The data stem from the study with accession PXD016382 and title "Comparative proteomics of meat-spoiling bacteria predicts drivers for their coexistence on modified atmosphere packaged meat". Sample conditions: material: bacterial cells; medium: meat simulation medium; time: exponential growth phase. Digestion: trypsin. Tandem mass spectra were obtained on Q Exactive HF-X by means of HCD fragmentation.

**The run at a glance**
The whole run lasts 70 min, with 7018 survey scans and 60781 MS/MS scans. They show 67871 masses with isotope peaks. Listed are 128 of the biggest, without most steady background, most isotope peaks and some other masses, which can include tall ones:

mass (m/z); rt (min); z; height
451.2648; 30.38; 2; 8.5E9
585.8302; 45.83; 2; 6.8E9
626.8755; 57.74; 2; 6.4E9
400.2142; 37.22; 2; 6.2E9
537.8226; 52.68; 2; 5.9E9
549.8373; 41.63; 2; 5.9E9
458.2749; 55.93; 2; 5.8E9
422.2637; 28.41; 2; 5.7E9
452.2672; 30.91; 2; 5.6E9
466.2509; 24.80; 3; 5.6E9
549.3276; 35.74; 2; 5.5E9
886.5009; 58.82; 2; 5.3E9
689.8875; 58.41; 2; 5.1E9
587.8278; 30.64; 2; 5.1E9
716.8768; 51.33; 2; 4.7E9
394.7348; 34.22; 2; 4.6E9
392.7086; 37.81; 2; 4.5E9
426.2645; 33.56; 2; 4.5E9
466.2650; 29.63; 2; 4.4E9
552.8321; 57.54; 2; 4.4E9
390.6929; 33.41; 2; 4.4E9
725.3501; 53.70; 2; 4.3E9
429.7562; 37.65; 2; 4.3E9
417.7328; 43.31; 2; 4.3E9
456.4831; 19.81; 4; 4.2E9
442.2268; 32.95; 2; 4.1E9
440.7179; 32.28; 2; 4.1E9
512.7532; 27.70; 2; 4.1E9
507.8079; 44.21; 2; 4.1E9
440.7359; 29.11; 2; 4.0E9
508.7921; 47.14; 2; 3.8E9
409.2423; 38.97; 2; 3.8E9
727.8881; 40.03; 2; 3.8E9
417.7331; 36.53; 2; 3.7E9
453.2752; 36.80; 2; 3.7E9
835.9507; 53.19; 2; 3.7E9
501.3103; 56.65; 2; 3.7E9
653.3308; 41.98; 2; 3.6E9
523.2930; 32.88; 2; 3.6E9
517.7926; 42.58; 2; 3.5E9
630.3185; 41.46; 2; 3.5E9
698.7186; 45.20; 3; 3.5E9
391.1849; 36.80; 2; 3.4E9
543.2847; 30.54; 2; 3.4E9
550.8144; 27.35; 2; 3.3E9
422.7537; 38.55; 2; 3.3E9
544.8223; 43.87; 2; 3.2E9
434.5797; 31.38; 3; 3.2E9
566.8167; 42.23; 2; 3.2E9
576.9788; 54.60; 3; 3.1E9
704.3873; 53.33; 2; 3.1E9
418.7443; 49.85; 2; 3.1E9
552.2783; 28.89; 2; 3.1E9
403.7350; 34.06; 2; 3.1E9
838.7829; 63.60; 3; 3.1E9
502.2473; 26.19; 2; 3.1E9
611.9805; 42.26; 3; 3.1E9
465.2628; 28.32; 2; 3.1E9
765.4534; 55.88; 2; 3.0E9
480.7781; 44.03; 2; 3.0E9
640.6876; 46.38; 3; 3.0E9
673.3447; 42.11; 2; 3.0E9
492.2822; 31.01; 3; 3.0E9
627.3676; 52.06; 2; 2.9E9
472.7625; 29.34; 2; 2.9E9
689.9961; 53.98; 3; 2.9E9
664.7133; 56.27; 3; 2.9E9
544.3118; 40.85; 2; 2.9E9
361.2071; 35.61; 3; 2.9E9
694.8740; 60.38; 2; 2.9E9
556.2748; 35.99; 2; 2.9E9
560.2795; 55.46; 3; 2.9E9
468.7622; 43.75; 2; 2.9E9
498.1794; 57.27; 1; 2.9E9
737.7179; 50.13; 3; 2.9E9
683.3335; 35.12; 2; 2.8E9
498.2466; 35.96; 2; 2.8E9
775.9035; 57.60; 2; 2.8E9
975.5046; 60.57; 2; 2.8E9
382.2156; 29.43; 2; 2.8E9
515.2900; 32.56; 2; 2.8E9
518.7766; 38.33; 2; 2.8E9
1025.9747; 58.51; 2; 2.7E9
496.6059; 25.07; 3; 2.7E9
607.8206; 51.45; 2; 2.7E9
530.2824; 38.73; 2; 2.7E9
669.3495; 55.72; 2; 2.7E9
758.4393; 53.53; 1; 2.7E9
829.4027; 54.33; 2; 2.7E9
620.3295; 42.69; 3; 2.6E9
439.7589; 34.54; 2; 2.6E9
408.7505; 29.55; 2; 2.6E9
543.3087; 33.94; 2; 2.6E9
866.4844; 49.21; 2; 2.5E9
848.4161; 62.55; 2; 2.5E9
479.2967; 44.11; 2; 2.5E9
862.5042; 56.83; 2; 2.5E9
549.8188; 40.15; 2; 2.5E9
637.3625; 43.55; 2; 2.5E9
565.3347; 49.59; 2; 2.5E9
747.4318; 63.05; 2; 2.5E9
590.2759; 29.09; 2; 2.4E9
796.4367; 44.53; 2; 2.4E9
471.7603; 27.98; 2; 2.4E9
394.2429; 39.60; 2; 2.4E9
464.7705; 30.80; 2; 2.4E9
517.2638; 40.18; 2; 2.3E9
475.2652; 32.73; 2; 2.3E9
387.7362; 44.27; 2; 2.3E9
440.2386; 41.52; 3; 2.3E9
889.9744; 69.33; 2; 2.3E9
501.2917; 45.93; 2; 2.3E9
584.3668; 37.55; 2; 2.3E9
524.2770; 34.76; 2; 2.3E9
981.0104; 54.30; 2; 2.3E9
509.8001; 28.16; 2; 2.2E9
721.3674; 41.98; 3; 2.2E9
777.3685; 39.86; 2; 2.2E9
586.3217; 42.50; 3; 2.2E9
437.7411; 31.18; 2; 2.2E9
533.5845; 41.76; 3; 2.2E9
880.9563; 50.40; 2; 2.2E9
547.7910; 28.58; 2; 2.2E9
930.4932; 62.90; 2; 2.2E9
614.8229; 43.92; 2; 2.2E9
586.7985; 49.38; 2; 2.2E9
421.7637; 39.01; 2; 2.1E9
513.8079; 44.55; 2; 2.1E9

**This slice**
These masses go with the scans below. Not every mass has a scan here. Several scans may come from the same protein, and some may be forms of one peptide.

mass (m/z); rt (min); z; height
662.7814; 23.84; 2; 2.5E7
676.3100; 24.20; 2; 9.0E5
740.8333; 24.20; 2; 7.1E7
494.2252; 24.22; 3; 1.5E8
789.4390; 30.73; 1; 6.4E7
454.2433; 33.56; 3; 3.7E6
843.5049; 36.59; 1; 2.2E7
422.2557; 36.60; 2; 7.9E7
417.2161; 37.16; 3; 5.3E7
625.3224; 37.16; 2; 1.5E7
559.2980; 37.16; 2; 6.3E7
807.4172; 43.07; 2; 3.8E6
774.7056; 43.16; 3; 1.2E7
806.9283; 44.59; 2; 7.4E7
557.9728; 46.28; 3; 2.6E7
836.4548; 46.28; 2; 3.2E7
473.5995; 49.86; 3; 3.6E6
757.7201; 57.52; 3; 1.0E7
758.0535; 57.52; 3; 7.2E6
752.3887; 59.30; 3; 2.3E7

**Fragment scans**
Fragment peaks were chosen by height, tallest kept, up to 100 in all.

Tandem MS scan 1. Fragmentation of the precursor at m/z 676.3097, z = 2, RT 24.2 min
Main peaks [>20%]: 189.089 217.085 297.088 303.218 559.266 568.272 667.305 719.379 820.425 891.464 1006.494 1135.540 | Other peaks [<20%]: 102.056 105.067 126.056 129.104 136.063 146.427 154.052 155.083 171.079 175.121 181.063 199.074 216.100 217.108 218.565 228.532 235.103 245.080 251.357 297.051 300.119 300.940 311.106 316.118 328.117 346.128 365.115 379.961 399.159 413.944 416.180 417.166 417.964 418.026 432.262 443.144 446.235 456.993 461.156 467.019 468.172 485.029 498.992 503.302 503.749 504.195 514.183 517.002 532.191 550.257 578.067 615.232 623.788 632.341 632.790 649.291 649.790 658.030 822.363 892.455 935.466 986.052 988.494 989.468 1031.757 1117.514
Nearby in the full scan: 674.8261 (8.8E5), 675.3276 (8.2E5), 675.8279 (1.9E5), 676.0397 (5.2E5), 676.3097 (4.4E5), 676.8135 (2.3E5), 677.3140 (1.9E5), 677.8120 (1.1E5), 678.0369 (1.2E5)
Putative peptide: SEEDATSEAEKR, secure, 99%
Assigned peaks: imm. E 102.056; y1 175.121; a2 189.089; b2-H2O 199.074; b2 217.085; int ED 245.080; y2 303.218; int EDA 316.118; b3-H2O 328.117; b3 346.128; int EDAT 417.166; y3 432.262; b4-H2O 443.144; y8^2+ 446.235; b4 461.156; y4 503.302; y9^2+ 503.749; b5-H2O 514.183; b5 532.191; y10-H2O^2+ 559.266; y10^2+ 568.272; b6-H2O 615.232; y11-H2O^2+ 623.788; y5 632.341; y11^2+ 632.790; parent-H2O^2+ 667.305; y6 719.379; y7 820.425; y8 891.464; y9-H2O 988.494; y9-NH3 989.468; y9 1006.494; y10-H2O 1117.514; y10 1135.540

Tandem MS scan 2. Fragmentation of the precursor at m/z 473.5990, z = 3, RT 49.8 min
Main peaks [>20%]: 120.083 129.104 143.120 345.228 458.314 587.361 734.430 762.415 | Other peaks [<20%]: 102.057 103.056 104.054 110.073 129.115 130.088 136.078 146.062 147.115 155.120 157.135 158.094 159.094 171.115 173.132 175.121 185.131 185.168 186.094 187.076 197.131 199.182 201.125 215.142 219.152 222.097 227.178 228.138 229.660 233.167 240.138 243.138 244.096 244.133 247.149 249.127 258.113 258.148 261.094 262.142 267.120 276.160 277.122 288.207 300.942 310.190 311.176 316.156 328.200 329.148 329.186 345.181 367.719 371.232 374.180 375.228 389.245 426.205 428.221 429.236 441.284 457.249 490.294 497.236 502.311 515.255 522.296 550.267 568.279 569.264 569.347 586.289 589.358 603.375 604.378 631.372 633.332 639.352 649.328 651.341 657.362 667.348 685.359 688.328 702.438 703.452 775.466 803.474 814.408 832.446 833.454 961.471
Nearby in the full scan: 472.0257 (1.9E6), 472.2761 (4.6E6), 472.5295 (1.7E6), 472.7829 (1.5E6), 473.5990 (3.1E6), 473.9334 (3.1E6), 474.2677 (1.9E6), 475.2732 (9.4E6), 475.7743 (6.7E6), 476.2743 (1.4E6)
Putative peptide: EKGEAAVFELGLR, secure, 99%
Assigned peaks: a1 102.057; imm. F 120.083; imm. R 129.115; int AV-CO 143.120; y1-NH3 158.094; int AV 171.115; y1 175.121; int GE 187.076; int EL-CO 215.142; int VF-CO 219.152; y4^2+ 229.660; b2-H2O 240.138; int EL 243.138; int VF 247.149; b5-H2O^2+ 249.127; int GEA 258.113; b2 258.148; int FE 277.122; y2 288.207; y3-NH3 328.200; int GEAA 329.148; y3 345.228; y6^2+ 367.719; b4-H2O 426.205; y4-NH3 441.284; y4 458.314; b5 515.255; b6-H2O 568.279; b6-NH3 569.264; y5-H2O 569.347; b6 586.289; y5 587.361; a7 657.362; b7-H2O 667.348; b7 685.359; y6 734.430; b9 961.471
Likely interfering peptide: LAMELLEK (2+), giving y1 147.115; b2 185.131; y2 276.160; y3 389.245; y5 631.372; y6 762.415; y7 833.454

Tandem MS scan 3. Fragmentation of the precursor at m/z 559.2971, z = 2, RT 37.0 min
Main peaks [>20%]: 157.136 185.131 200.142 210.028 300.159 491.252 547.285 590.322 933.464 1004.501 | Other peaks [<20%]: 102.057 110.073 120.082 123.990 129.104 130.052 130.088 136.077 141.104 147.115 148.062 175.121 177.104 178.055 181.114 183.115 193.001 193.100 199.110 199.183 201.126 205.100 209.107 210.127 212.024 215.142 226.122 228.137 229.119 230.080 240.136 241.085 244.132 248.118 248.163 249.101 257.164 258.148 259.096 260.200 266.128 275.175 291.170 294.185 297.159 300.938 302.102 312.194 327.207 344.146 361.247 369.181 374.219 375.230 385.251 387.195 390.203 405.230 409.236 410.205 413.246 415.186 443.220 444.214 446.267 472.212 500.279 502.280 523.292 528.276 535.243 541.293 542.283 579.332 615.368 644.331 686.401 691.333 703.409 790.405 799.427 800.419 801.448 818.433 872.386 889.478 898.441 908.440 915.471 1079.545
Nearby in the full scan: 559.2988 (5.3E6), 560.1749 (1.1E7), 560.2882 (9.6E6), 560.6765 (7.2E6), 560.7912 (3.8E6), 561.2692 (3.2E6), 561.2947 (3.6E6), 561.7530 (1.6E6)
Putative peptide: LADDLVTDQK, secure, 99%
Assigned peaks: y1-H2O 129.104; y1-NH3 130.088; y1 147.115; a2 157.136; b2 185.131; y2-H2O 257.164; y2-NH3 258.148; y2 275.175; b3 300.159; int ADD 302.102; a4 387.195; y3 390.203; b4 415.186; int DDLV 443.220; int VTDQ 444.214; y4 491.252; a5 500.279; b5 528.276; y5 590.322; y6 703.409; y7-H2O 800.419; y7 818.433; y8 933.464; y9 1004.501
Likely interfering peptide: GFNDALQAQR (2+), giving y1 175.121; b2 205.100; y3 374.219; y4 502.280; y5 615.368; y6 686.401; y8 915.471

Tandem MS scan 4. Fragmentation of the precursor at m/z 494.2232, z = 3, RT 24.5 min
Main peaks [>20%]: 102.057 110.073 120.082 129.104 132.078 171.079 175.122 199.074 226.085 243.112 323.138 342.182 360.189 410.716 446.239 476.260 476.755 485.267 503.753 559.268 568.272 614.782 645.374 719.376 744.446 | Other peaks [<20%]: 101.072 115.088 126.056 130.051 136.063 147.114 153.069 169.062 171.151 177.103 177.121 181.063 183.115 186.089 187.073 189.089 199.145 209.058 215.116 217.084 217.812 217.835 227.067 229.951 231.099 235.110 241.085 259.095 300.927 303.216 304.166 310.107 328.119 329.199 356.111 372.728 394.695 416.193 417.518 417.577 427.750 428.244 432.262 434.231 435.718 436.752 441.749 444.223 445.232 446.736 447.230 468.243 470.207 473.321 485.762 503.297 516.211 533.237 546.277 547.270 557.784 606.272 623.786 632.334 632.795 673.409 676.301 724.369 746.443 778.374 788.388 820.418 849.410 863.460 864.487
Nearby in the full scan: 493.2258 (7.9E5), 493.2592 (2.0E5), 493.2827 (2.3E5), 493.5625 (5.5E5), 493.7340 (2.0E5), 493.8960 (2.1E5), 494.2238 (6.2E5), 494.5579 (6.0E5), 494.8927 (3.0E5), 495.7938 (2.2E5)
Compared with scan 1, this peptide measures about 129.04 Da heavier. The two peak together, so the shorter may have broken off the longer in the ion source. Shared peaks include scan 1's y4, y5, y6, y7, y8^2+, y9^2+, y10^2+ and y11^2+.
Putative peptide: ESEEDATSEAEKR, secure, 99%
Assigned peaks: a1 102.057; y1 175.122; a2 189.089; b2-H2O 199.074; b2 217.084; y2 303.216; b3-H2O 328.119; y6^2+ 360.189; y7^2+ 410.716; y3 432.262; y8^2+ 446.239; y4 503.297; y9^2+ 503.753; y10-H2O^2+ 559.268; y10^2+ 568.272; y11-H2O^2+ 623.786; y5 632.334; y11^2+ 632.795; y12^2+ 676.301; y6 719.376; y7 820.418

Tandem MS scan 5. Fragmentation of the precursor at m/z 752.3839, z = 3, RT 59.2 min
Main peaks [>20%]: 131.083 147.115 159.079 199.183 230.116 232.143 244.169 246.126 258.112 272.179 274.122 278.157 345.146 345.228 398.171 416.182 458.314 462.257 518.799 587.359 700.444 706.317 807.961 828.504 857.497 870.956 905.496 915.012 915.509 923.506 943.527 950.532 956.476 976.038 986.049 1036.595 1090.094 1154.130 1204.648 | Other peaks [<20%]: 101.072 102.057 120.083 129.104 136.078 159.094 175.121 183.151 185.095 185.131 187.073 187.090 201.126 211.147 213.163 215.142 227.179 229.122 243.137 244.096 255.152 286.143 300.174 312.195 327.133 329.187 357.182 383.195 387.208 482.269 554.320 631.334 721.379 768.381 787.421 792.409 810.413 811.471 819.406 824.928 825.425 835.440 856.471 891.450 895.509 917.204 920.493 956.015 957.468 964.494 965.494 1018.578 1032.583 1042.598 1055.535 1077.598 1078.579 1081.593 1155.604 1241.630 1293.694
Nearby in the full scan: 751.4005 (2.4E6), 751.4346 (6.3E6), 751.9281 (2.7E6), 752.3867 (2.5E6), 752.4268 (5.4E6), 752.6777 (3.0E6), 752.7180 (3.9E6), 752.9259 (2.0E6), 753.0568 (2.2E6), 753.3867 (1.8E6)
Putative peptide: SAADAVADITVSVVHLPSEDMK, probable, 90%
Assigned peaks: imm. E 102.057; y1-H2O 129.104; a2 131.083; y1 147.115; b2 159.079; b3 230.116; int AAD 258.112; y2 278.157; int DAV 286.143; b4-H2O 327.133; b4 345.146; int ADAV 357.182; b5-H2O 398.171; b5 416.182; y6 706.317; y13^2+ 721.379; y7 819.406; y15^2+ 835.440; y16^2+ 870.956; y17^2+ 920.493; y18^2+ 956.015; y8 956.476; y9 1055.535; y11 1241.630

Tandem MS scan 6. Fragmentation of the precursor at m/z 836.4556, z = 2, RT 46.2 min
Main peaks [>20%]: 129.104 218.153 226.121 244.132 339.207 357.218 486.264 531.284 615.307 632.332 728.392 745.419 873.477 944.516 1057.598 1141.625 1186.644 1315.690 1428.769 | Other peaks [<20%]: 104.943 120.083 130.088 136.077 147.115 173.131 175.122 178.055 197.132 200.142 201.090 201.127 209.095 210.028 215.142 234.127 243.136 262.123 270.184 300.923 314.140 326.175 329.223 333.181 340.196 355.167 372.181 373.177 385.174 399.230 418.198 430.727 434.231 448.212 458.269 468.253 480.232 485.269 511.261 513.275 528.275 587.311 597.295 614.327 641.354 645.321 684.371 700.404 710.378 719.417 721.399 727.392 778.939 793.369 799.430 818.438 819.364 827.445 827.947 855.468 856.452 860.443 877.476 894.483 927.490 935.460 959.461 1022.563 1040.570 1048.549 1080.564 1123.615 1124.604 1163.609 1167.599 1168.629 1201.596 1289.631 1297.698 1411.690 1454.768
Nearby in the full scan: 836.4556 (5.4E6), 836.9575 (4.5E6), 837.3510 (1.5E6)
Putative peptide: DKLEEIAQLTPTDAK, secure, 99%
Assigned peaks: y1-H2O 129.104; y1-NH3 130.088; y1 147.115; int LT-H2O 197.132; y2-H2O 200.142; y2-NH3 201.127; int LT 215.142; y2 218.153; b2-H2O 226.121; int LE 243.136; b2 244.132; int PTD 314.140; a3 329.223; y3 333.181; b3-H2O 339.207; b3 357.218; int LEE 372.181; int PTDA 385.174; y4 434.231; a4 458.269; b4-H2O 468.253; int LEEI 485.269; b4 486.264; y5-H2O 513.275; y5 531.284; a5 587.311; b5-H2O 597.295; y6-H2O 614.327; b5 615.307; y6 632.332; b6-H2O 710.378; b6 728.392; y7 745.419; y14^2+ 778.939; b7 799.430; parent-H2O^2+ 827.445; parent-NH3^2+ 827.947; y8-H2O 855.468; y8-NH3 856.452; y8 873.477; b8 927.490; y9 944.516; b9-H2O 1022.563; b9 1040.570; y10 1057.598; b10-H2O 1123.615; b10-NH3 1124.604; b10 1141.625; y11-H2O 1168.629; y11 1186.644; y12 1315.690; y13 1428.769

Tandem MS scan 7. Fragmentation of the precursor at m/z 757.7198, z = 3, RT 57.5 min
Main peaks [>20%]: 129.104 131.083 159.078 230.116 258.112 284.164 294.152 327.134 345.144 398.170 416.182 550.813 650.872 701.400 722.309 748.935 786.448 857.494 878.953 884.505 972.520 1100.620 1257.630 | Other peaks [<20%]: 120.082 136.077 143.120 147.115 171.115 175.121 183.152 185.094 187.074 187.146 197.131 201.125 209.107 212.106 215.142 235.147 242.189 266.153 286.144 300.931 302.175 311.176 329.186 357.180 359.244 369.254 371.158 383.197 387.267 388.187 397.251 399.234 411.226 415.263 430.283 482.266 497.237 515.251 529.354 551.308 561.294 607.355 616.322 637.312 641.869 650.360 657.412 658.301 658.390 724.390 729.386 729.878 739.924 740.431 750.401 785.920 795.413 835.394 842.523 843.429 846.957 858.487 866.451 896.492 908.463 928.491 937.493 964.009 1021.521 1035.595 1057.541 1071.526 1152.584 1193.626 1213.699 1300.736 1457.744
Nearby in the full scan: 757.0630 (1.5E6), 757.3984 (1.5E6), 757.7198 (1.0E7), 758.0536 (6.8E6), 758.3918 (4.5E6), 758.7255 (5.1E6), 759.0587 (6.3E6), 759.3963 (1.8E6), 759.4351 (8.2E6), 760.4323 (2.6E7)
Compared with scan 5, this peptide measures about 16.01 Da heavier. Shared peaks include scan 5's b2, b3, b4, b5 and y1. Moved by the same mass, divided by the ion's charge: scan 5's y6 to 722.309, y9 to 1071.526, y11 to 1257.630, y15^2+ to 843.429, y16^2+ to 878.953.
Putative peptide: SAADAVADITVSVVHLPSEDM[+15.9949]K, secure, 99%
Assigned peaks: y1-H2O 129.104; a2 131.083; y1 147.115; b2 159.078; b3-H2O 212.106; b3 230.116; int AAD 258.112; int DAV 286.144; y2 294.152; b4-H2O 327.134; b4 345.144; int ADAV 357.180; a5 388.187; b5-H2O 398.170; b5 416.182; b6-H2O 497.237; b6 515.251; y6 722.309; y14^2+ 785.920; y7 835.394; y15^2+ 843.429; y16-CH4SO^2+ 846.957; y16^2+ 878.953; y17-CH4SO^2+ 896.492; y17^2+ 928.491; y18^2+ 964.009; y19^2+ 1021.521; y9 1071.526; y10-H2O 1152.584; y11-CH4SO 1193.626; y11 1257.630; y13 1457.744
Likely interfering peptide: AHASNVGIASNVSQAAAGFLMEK (3+), giving b2 209.107; b7 637.312; b8 750.401; y7 795.413; y8 866.451; b10 908.463; y9 937.493

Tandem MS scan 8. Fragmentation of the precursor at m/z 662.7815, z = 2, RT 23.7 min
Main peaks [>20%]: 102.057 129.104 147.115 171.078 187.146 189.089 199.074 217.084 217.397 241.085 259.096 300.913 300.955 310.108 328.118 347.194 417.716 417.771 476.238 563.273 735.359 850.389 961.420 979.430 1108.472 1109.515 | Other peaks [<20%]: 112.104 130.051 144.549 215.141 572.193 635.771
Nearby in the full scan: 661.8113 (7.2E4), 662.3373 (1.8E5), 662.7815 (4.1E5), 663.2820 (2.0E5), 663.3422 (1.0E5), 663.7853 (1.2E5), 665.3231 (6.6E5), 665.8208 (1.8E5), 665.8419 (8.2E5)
Relative to scan 4, this peptide measures about 156.10 Da lighter. Shared peaks include scan 4's b2. Moved by the same mass: that scan's y2 to 147.115 (y1 here), y4 to 347.194 (y3 here), y5 to 476.238 (y4 here), y6 to 563.273 (y5 here).
Putative peptide: ESEEDATSEAEK, secure, 99%
Assigned peaks: a1 102.057; y1-H2O 129.104; y1 147.115; a2 189.089; b2-H2O 199.074; b2 217.084; int EE-H2O 241.085; int EE 259.096; b3-H2O 328.118; y3 347.194; y4 476.238; y5 563.273; b5-H2O 572.193; y7 735.359; y8 850.389; y9-H2O 961.420; y9 979.430; y10 1108.472

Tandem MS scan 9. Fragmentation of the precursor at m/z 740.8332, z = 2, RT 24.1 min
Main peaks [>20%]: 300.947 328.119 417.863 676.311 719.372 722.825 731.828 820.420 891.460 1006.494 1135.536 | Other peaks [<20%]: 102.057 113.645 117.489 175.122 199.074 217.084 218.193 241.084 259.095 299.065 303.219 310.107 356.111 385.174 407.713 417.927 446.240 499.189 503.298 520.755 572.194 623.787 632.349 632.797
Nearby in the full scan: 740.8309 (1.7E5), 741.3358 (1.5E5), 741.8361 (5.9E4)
Same neutral mass as scan 4, in a different charge state and at about the same time. Shared peaks include that scan's y2, y4, y5, y6, y7, y8^2+, y11^2+ and y12^2+.
Putative peptide: ESEEDATSEAEKR, secure, 99%
Assigned peaks: a1 102.057; y1 175.122; b2-H2O 199.074; b2 217.084; int EE-H2O 241.084; int EE 259.095; y2 303.219; b3-H2O 328.119; y8^2+ 446.240; y4 503.298; b5-H2O 572.194; y11-H2O^2+ 623.787; y5 632.349; y11^2+ 632.797; y12^2+ 676.311; y6 719.372; parent-H2O^2+ 731.828; y7 820.420; y8 891.460; y9 1006.494; y10 1135.536

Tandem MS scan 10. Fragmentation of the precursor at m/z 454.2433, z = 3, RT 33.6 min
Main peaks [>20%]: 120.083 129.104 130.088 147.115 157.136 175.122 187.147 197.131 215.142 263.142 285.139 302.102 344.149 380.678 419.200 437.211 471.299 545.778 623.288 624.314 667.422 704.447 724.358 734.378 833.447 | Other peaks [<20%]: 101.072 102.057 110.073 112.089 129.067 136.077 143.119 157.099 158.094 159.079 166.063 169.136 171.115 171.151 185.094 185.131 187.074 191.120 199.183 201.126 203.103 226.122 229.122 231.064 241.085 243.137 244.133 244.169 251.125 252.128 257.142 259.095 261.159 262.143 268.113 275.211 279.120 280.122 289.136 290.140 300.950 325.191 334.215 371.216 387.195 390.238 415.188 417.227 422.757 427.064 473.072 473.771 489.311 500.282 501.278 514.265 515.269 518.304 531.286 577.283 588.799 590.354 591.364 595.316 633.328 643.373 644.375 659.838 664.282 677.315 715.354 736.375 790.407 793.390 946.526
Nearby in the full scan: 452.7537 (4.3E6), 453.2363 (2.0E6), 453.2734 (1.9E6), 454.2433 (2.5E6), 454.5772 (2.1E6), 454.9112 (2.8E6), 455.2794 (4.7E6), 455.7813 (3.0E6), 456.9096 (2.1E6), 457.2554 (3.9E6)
Relative to scan 3, this peptide measures about 243.13 Da heavier. Shared peaks include scan 3's b2, b4 and y1. Moved by the same mass: that scan's y2 to 518.304 (y4 here), y3 to 633.328 (y5 here), y4 to 734.378 (y6 here), y5 to 833.447 (y7 here), y6 to 946.526 (y8 here).
Putative peptide: LADDLVTDQKDK, secure, 99%
Assigned peaks: imm. Q 101.072; y1-H2O 129.104; y1-NH3 130.088; y1 147.115; a2 157.136; b2 185.131; y2-H2O 244.133; y2 262.143; int ADD 302.102; int DDL 344.149; a4 387.195; y3 390.238; b4 415.188; y7^2+ 417.227; y8^2+ 473.771; y4-NH3 501.278; y4 518.304; y9^2+ 531.286; y10^2+ 588.799; y11^2+ 624.314; y5 633.328; y6 734.378; y7 833.447; y8 946.526

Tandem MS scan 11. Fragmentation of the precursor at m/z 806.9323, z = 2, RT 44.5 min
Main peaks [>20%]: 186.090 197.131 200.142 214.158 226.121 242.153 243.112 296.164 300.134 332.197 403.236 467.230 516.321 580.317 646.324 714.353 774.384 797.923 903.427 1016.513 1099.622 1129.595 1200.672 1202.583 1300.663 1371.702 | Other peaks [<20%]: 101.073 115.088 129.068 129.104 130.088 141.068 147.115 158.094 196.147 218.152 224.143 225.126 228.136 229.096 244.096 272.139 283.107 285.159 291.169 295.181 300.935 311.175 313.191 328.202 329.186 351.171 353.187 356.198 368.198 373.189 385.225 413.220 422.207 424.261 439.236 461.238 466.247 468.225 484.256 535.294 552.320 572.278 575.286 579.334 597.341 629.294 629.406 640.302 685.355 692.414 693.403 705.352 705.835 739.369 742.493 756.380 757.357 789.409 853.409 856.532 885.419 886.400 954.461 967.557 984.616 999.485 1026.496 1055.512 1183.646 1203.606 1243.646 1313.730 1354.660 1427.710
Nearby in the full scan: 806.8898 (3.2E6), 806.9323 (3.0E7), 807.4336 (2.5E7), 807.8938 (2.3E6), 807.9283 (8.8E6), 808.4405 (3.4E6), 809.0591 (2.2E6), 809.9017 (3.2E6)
Putative peptide: QIAGNILEQANNEAK, secure, 99%
Assigned peaks: a1 101.073; int AG 129.068; y1-H2O 129.104; y1-NH3 130.088; y1 147.115; y2-H2O 200.142; a2 214.158; y2 218.152; b2-H2O 224.143; b2-NH3 225.126; int NI 228.136; int NN 229.096; b2 242.153; int AGN 243.112; int NE 244.096; int GNI 285.159; b3-H2O 295.181; b3-NH3 296.164; b3 313.191; y3-H2O 329.186; b4-NH3 353.187; int IAGN 356.198; y4 461.238; b5-H2O 466.247; b5-NH3 467.230; b5 484.256; y5 575.286; b6-H2O 579.334; b6-NH3 580.317; b6 597.341; y6-NH3 629.294; y6 646.324; b7-H2O 692.414; b7-NH3 693.403; y7-H2O 756.380; y7-NH3 757.357; y7 774.384; parent-H2O^2+ 797.923; y8-H2O 885.419; y8-NH3 886.400; y8 903.427; y9-NH3 999.485; y9 1016.513; y10 1129.595; y11 1243.646; y12 1300.663; y13 1371.702
Likely interfering peptide: ANNITDQNLIIAGQK (2+), giving b2 186.090; b3 300.134; y3 332.197; y4 403.236; b4 413.220; y5 516.321; y6 629.406; y7 742.493; y8 856.532; y10 1099.622; y11 1200.672

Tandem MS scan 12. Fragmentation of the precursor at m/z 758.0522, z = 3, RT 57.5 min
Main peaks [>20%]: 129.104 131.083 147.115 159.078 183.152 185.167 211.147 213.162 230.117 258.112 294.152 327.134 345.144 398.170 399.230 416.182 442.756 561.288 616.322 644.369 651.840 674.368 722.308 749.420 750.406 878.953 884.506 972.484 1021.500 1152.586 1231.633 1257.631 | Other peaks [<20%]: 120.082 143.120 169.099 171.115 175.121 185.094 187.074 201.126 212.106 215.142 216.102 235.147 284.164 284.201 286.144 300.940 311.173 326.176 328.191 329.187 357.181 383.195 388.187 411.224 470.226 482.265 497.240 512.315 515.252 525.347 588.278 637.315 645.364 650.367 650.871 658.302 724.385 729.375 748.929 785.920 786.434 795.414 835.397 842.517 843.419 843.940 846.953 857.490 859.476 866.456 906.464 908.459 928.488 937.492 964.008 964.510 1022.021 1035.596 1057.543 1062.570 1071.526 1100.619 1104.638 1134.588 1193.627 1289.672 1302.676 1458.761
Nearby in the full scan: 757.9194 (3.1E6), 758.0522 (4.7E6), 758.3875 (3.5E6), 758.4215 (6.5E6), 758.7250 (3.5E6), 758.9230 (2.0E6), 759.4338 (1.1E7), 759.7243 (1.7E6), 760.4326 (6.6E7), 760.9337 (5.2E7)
Putative peptide: SAADAVADITVSVVHLPSEDM[+15.9949]K picked at isotope +1, secure, 99%
Assigned peaks: y1-H2O 129.104; a2 131.083; y1 147.115; b2 159.078; b3-H2O 212.106; b3 230.117; int AAD 258.112; int DAV 286.144; y2 294.152; b4-H2O 327.134; b4 345.144; int ADAV 357.181; a5 388.187; b5-H2O 398.170; int VADI 399.230; b5 416.182; b6-H2O 497.240; b6 515.252; y6 722.308; y13^2+ 729.375; y14^2+ 785.920; y7 835.397; y16-CH4SO^2+ 846.953; y16^2+ 878.953; y8-CH4SO 908.459; y17^2+ 928.488; y18^2+ 964.008; y18^2+ M+1 964.510; y9 1071.526; y10-H2O 1152.586; y11-CH4SO 1193.627; y11 1257.631

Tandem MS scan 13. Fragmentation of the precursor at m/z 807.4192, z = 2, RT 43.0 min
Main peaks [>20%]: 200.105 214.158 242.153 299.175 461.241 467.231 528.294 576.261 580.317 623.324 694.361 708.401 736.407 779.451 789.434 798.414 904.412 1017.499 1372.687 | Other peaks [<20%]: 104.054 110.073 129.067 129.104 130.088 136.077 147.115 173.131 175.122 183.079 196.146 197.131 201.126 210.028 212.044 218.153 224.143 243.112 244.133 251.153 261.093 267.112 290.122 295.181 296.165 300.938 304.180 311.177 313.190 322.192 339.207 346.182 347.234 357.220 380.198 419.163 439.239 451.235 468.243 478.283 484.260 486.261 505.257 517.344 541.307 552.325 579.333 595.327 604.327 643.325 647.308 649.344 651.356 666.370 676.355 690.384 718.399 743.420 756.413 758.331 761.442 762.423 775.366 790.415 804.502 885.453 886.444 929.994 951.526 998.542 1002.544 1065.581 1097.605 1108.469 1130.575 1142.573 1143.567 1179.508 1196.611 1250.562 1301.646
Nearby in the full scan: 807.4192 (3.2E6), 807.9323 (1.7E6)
Compared with scan 11, this peptide measures about 0.97 Da heavier. The peaks in common include scan 11's b2, b3, b5, y1, y2 and y4. Moved by the same mass: that scan's y6 to 647.308, y7 to 775.366, y8 to 904.412, y9 to 1017.499, y10 to 1130.575.
Putative peptide: QIAGNILEQAN[+0.9840]NEAK, secure, 98%
Assigned peaks: y1-H2O 129.104; y1-NH3 130.088; y1 147.115; y2-NH3 201.126; a2 214.158; y2 218.153; b2-H2O 224.143; b2 242.153; int AGN 243.112; b3-H2O 295.181; b3-NH3 296.165; b3 313.190; y4 461.241; b5-NH3 467.231; b5 484.260; b6-H2O 579.333; b6-NH3 580.317; y6 647.308; y7 775.366; parent-H2O^2+ 798.414; y8 904.412; y9 1017.499; y10 1130.575; y12 1301.646; y13 1372.687

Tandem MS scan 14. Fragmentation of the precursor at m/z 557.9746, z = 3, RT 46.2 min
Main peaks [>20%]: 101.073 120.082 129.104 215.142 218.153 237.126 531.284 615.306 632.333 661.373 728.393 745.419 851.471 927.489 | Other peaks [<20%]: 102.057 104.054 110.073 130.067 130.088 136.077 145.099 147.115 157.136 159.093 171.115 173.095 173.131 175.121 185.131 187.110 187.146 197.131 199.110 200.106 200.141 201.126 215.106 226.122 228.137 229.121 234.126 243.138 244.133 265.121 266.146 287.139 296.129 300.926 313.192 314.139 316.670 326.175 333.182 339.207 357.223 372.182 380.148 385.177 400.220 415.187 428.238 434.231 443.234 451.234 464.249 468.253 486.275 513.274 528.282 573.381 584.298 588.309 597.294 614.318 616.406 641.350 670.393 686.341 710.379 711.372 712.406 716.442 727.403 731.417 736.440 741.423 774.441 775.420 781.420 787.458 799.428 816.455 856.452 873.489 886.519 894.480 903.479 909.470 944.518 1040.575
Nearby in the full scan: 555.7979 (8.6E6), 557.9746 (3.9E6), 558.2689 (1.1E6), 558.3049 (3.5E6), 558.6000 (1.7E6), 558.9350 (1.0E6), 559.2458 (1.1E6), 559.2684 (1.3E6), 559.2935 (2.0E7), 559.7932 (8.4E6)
The same neutral mass as scan 6, in a different charge state and at about the same time. The peaks in common include scan 6's y1, y2, y3, y4, y5, y6, y7 and y9.
Putative peptide: DKLEEIAQLTPTDAK, secure, 99%
Assigned peaks: imm. Q 101.073; imm. E 102.057; y1-H2O 129.104; y1-NH3 130.088; y1 147.115; int IA-CO 157.136; int TP-CO 171.115; int IA 185.131; int LT-CO 187.146; int LT-H2O 197.131; int TP 199.110; int AQ 200.106; y2-H2O 200.141; y2-NH3 201.126; int LT 215.142; y2 218.153; b2-H2O 226.122; int LE 243.138; b2 244.133; y5^2+ 266.146; int PTD-H2O 296.129; int IAQ 313.192; int PTD 314.139; y6^2+ 316.670; y3 333.182; b3-H2O 339.207; int LEE 372.182; int PTDA 385.177; b7^2+ 400.220; int TPTD 415.187; y8-H2O^2+ 428.238; y4 434.231; b8^2+ 464.249; b4-H2O 468.253; y5-H2O 513.274; y5 531.284; b5-H2O 597.294; y6-H2O 614.318; b5 615.306; y6 632.333; b6-H2O 710.379; b6-NH3 711.372; y7-H2O 727.403; b6 728.393; y7 745.419; b7-H2O 781.420; b7 799.428; y8-NH3 856.452; b8 927.489; y9 944.518; b9 1040.575
Likely interfering peptide: TYDYTIAIR (2+), giving y1 175.121; b2 265.121; b3 380.148; y5 573.381; y6 736.440; y7 851.471

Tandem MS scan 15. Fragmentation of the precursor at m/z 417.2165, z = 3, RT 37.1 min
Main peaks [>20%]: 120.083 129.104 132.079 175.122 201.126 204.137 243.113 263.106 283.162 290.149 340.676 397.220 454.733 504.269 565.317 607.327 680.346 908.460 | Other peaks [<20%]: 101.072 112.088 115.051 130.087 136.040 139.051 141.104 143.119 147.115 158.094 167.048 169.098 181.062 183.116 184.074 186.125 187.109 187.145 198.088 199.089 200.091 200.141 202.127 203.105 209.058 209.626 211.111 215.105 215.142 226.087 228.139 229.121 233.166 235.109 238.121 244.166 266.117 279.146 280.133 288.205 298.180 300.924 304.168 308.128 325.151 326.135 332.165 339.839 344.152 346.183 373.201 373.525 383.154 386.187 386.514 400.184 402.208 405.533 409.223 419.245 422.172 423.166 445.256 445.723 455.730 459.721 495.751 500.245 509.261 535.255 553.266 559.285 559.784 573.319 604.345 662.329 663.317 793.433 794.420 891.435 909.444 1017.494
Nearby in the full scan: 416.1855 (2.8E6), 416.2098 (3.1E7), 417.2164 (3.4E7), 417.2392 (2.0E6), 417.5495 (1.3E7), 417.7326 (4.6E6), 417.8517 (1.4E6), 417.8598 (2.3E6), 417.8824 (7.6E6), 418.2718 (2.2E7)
Putative peptide: NQVDIDFKDR, secure, 99%
Assigned peaks: imm. Q 101.072; imm. R-NH3 112.088; imm. F 120.083; y1-NH3 158.094; y1 175.122; int VD-CO 187.109; int QV-CO 200.141; int DI-CO 201.126; int DI-CO M+1 202.127; y3^2+ 209.626; int VD 215.105; b2-NH3 226.087; int QV 228.139; int DI 229.121; int DF-CO 235.109; b2 243.113; int DF 263.106; y4^2+ 283.162; y2 290.149; b3-NH3 325.151; y5-NH3^2+ 332.165; y5^2+ 340.676; int DID 344.152; y6^2+ 397.220; y7^2+ 454.733; y8-NH3^2+ 495.751; y8^2+ 504.269; b5-NH3 553.266; y9-NH3^2+ 559.784; y4 565.317; y5-H2O 662.329; y5-NH3 663.317; y5 680.346; y6 793.433; y7-NH3 891.435; y7 908.460

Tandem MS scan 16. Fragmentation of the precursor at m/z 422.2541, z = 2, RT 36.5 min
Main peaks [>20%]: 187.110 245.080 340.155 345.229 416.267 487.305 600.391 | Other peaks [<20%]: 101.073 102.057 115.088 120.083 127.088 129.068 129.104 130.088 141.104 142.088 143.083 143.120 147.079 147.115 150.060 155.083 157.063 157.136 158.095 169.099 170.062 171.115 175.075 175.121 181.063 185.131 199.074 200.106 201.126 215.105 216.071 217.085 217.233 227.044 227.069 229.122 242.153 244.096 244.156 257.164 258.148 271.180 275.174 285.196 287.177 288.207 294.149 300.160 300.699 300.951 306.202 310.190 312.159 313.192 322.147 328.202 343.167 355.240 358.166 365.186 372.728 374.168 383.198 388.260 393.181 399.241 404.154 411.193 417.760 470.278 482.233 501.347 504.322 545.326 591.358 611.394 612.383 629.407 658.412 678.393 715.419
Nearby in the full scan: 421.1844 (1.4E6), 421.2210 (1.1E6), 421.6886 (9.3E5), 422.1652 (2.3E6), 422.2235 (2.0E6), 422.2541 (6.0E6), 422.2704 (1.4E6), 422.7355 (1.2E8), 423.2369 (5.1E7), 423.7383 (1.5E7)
Putative peptide: DVQLIQK, probable, 90%
Assigned peaks: imm. Q 101.073; y1-H2O 129.104; y1-NH3 130.088; y1 147.115; a2 187.110; b2 215.105; y2-H2O 257.164; y2-NH3 258.148; y2 275.174; b3 343.167; y3 388.260; y4 501.347; y5-NH3 612.383; y5 629.407
Likely interfering peptide: EDLAAGIR (2+), giving y1 175.121; b2 245.080; y2 288.207; y3 345.229; b3 358.166; y4 416.267; y5 487.305; y6 600.391; y7 715.419

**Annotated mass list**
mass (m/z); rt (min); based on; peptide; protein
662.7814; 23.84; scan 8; ESEEDATSEAEK; rny
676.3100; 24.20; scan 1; SEEDATSEAEKR; rny
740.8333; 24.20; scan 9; ESEEDATSEAEKR; rny
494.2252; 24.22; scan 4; ESEEDATSEAEKR; rny
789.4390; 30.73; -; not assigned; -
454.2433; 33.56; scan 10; LADDLVTDQKDK; rny
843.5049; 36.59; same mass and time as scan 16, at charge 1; DVQLIQK; rny
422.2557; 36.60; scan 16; DVQLIQK; rny
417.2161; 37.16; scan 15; NQVDIDFKDR; rny
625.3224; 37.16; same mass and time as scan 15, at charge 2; NQVDIDFKDR; rny
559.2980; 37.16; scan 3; LADDLVTDQK; rny
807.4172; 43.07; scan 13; QIAGNILEQAN[+0.9840]NEAK; rny
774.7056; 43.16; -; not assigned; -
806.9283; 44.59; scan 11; QIAGNILEQANNEAK; rny
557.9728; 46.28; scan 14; DKLEEIAQLTPTDAK; rny
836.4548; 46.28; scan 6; DKLEEIAQLTPTDAK; rny
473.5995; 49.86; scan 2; EKGEAAVFELGLR; rny
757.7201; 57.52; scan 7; SAADAVADITVSVVHLPSEDM[+15.9949]K; rny
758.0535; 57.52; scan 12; SAADAVADITVSVVHLPSEDM[+15.9949]K picked at isotope +1; rny
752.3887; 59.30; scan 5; SAADAVADITVSVVHLPSEDMK; rny

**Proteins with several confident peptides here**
- Scans 1, 2, 3, 4, 5, 6, 7, 8, 9, 10, 11, 12, 13, 14, 15 and 16: 11 peptides of Ribonuclease Y (rny, A0AB35FX95). These scans cover residues 36-50, 69-78, 107-113, 130-154, 175-187, 199-220 and 299-311 of its 518 residues.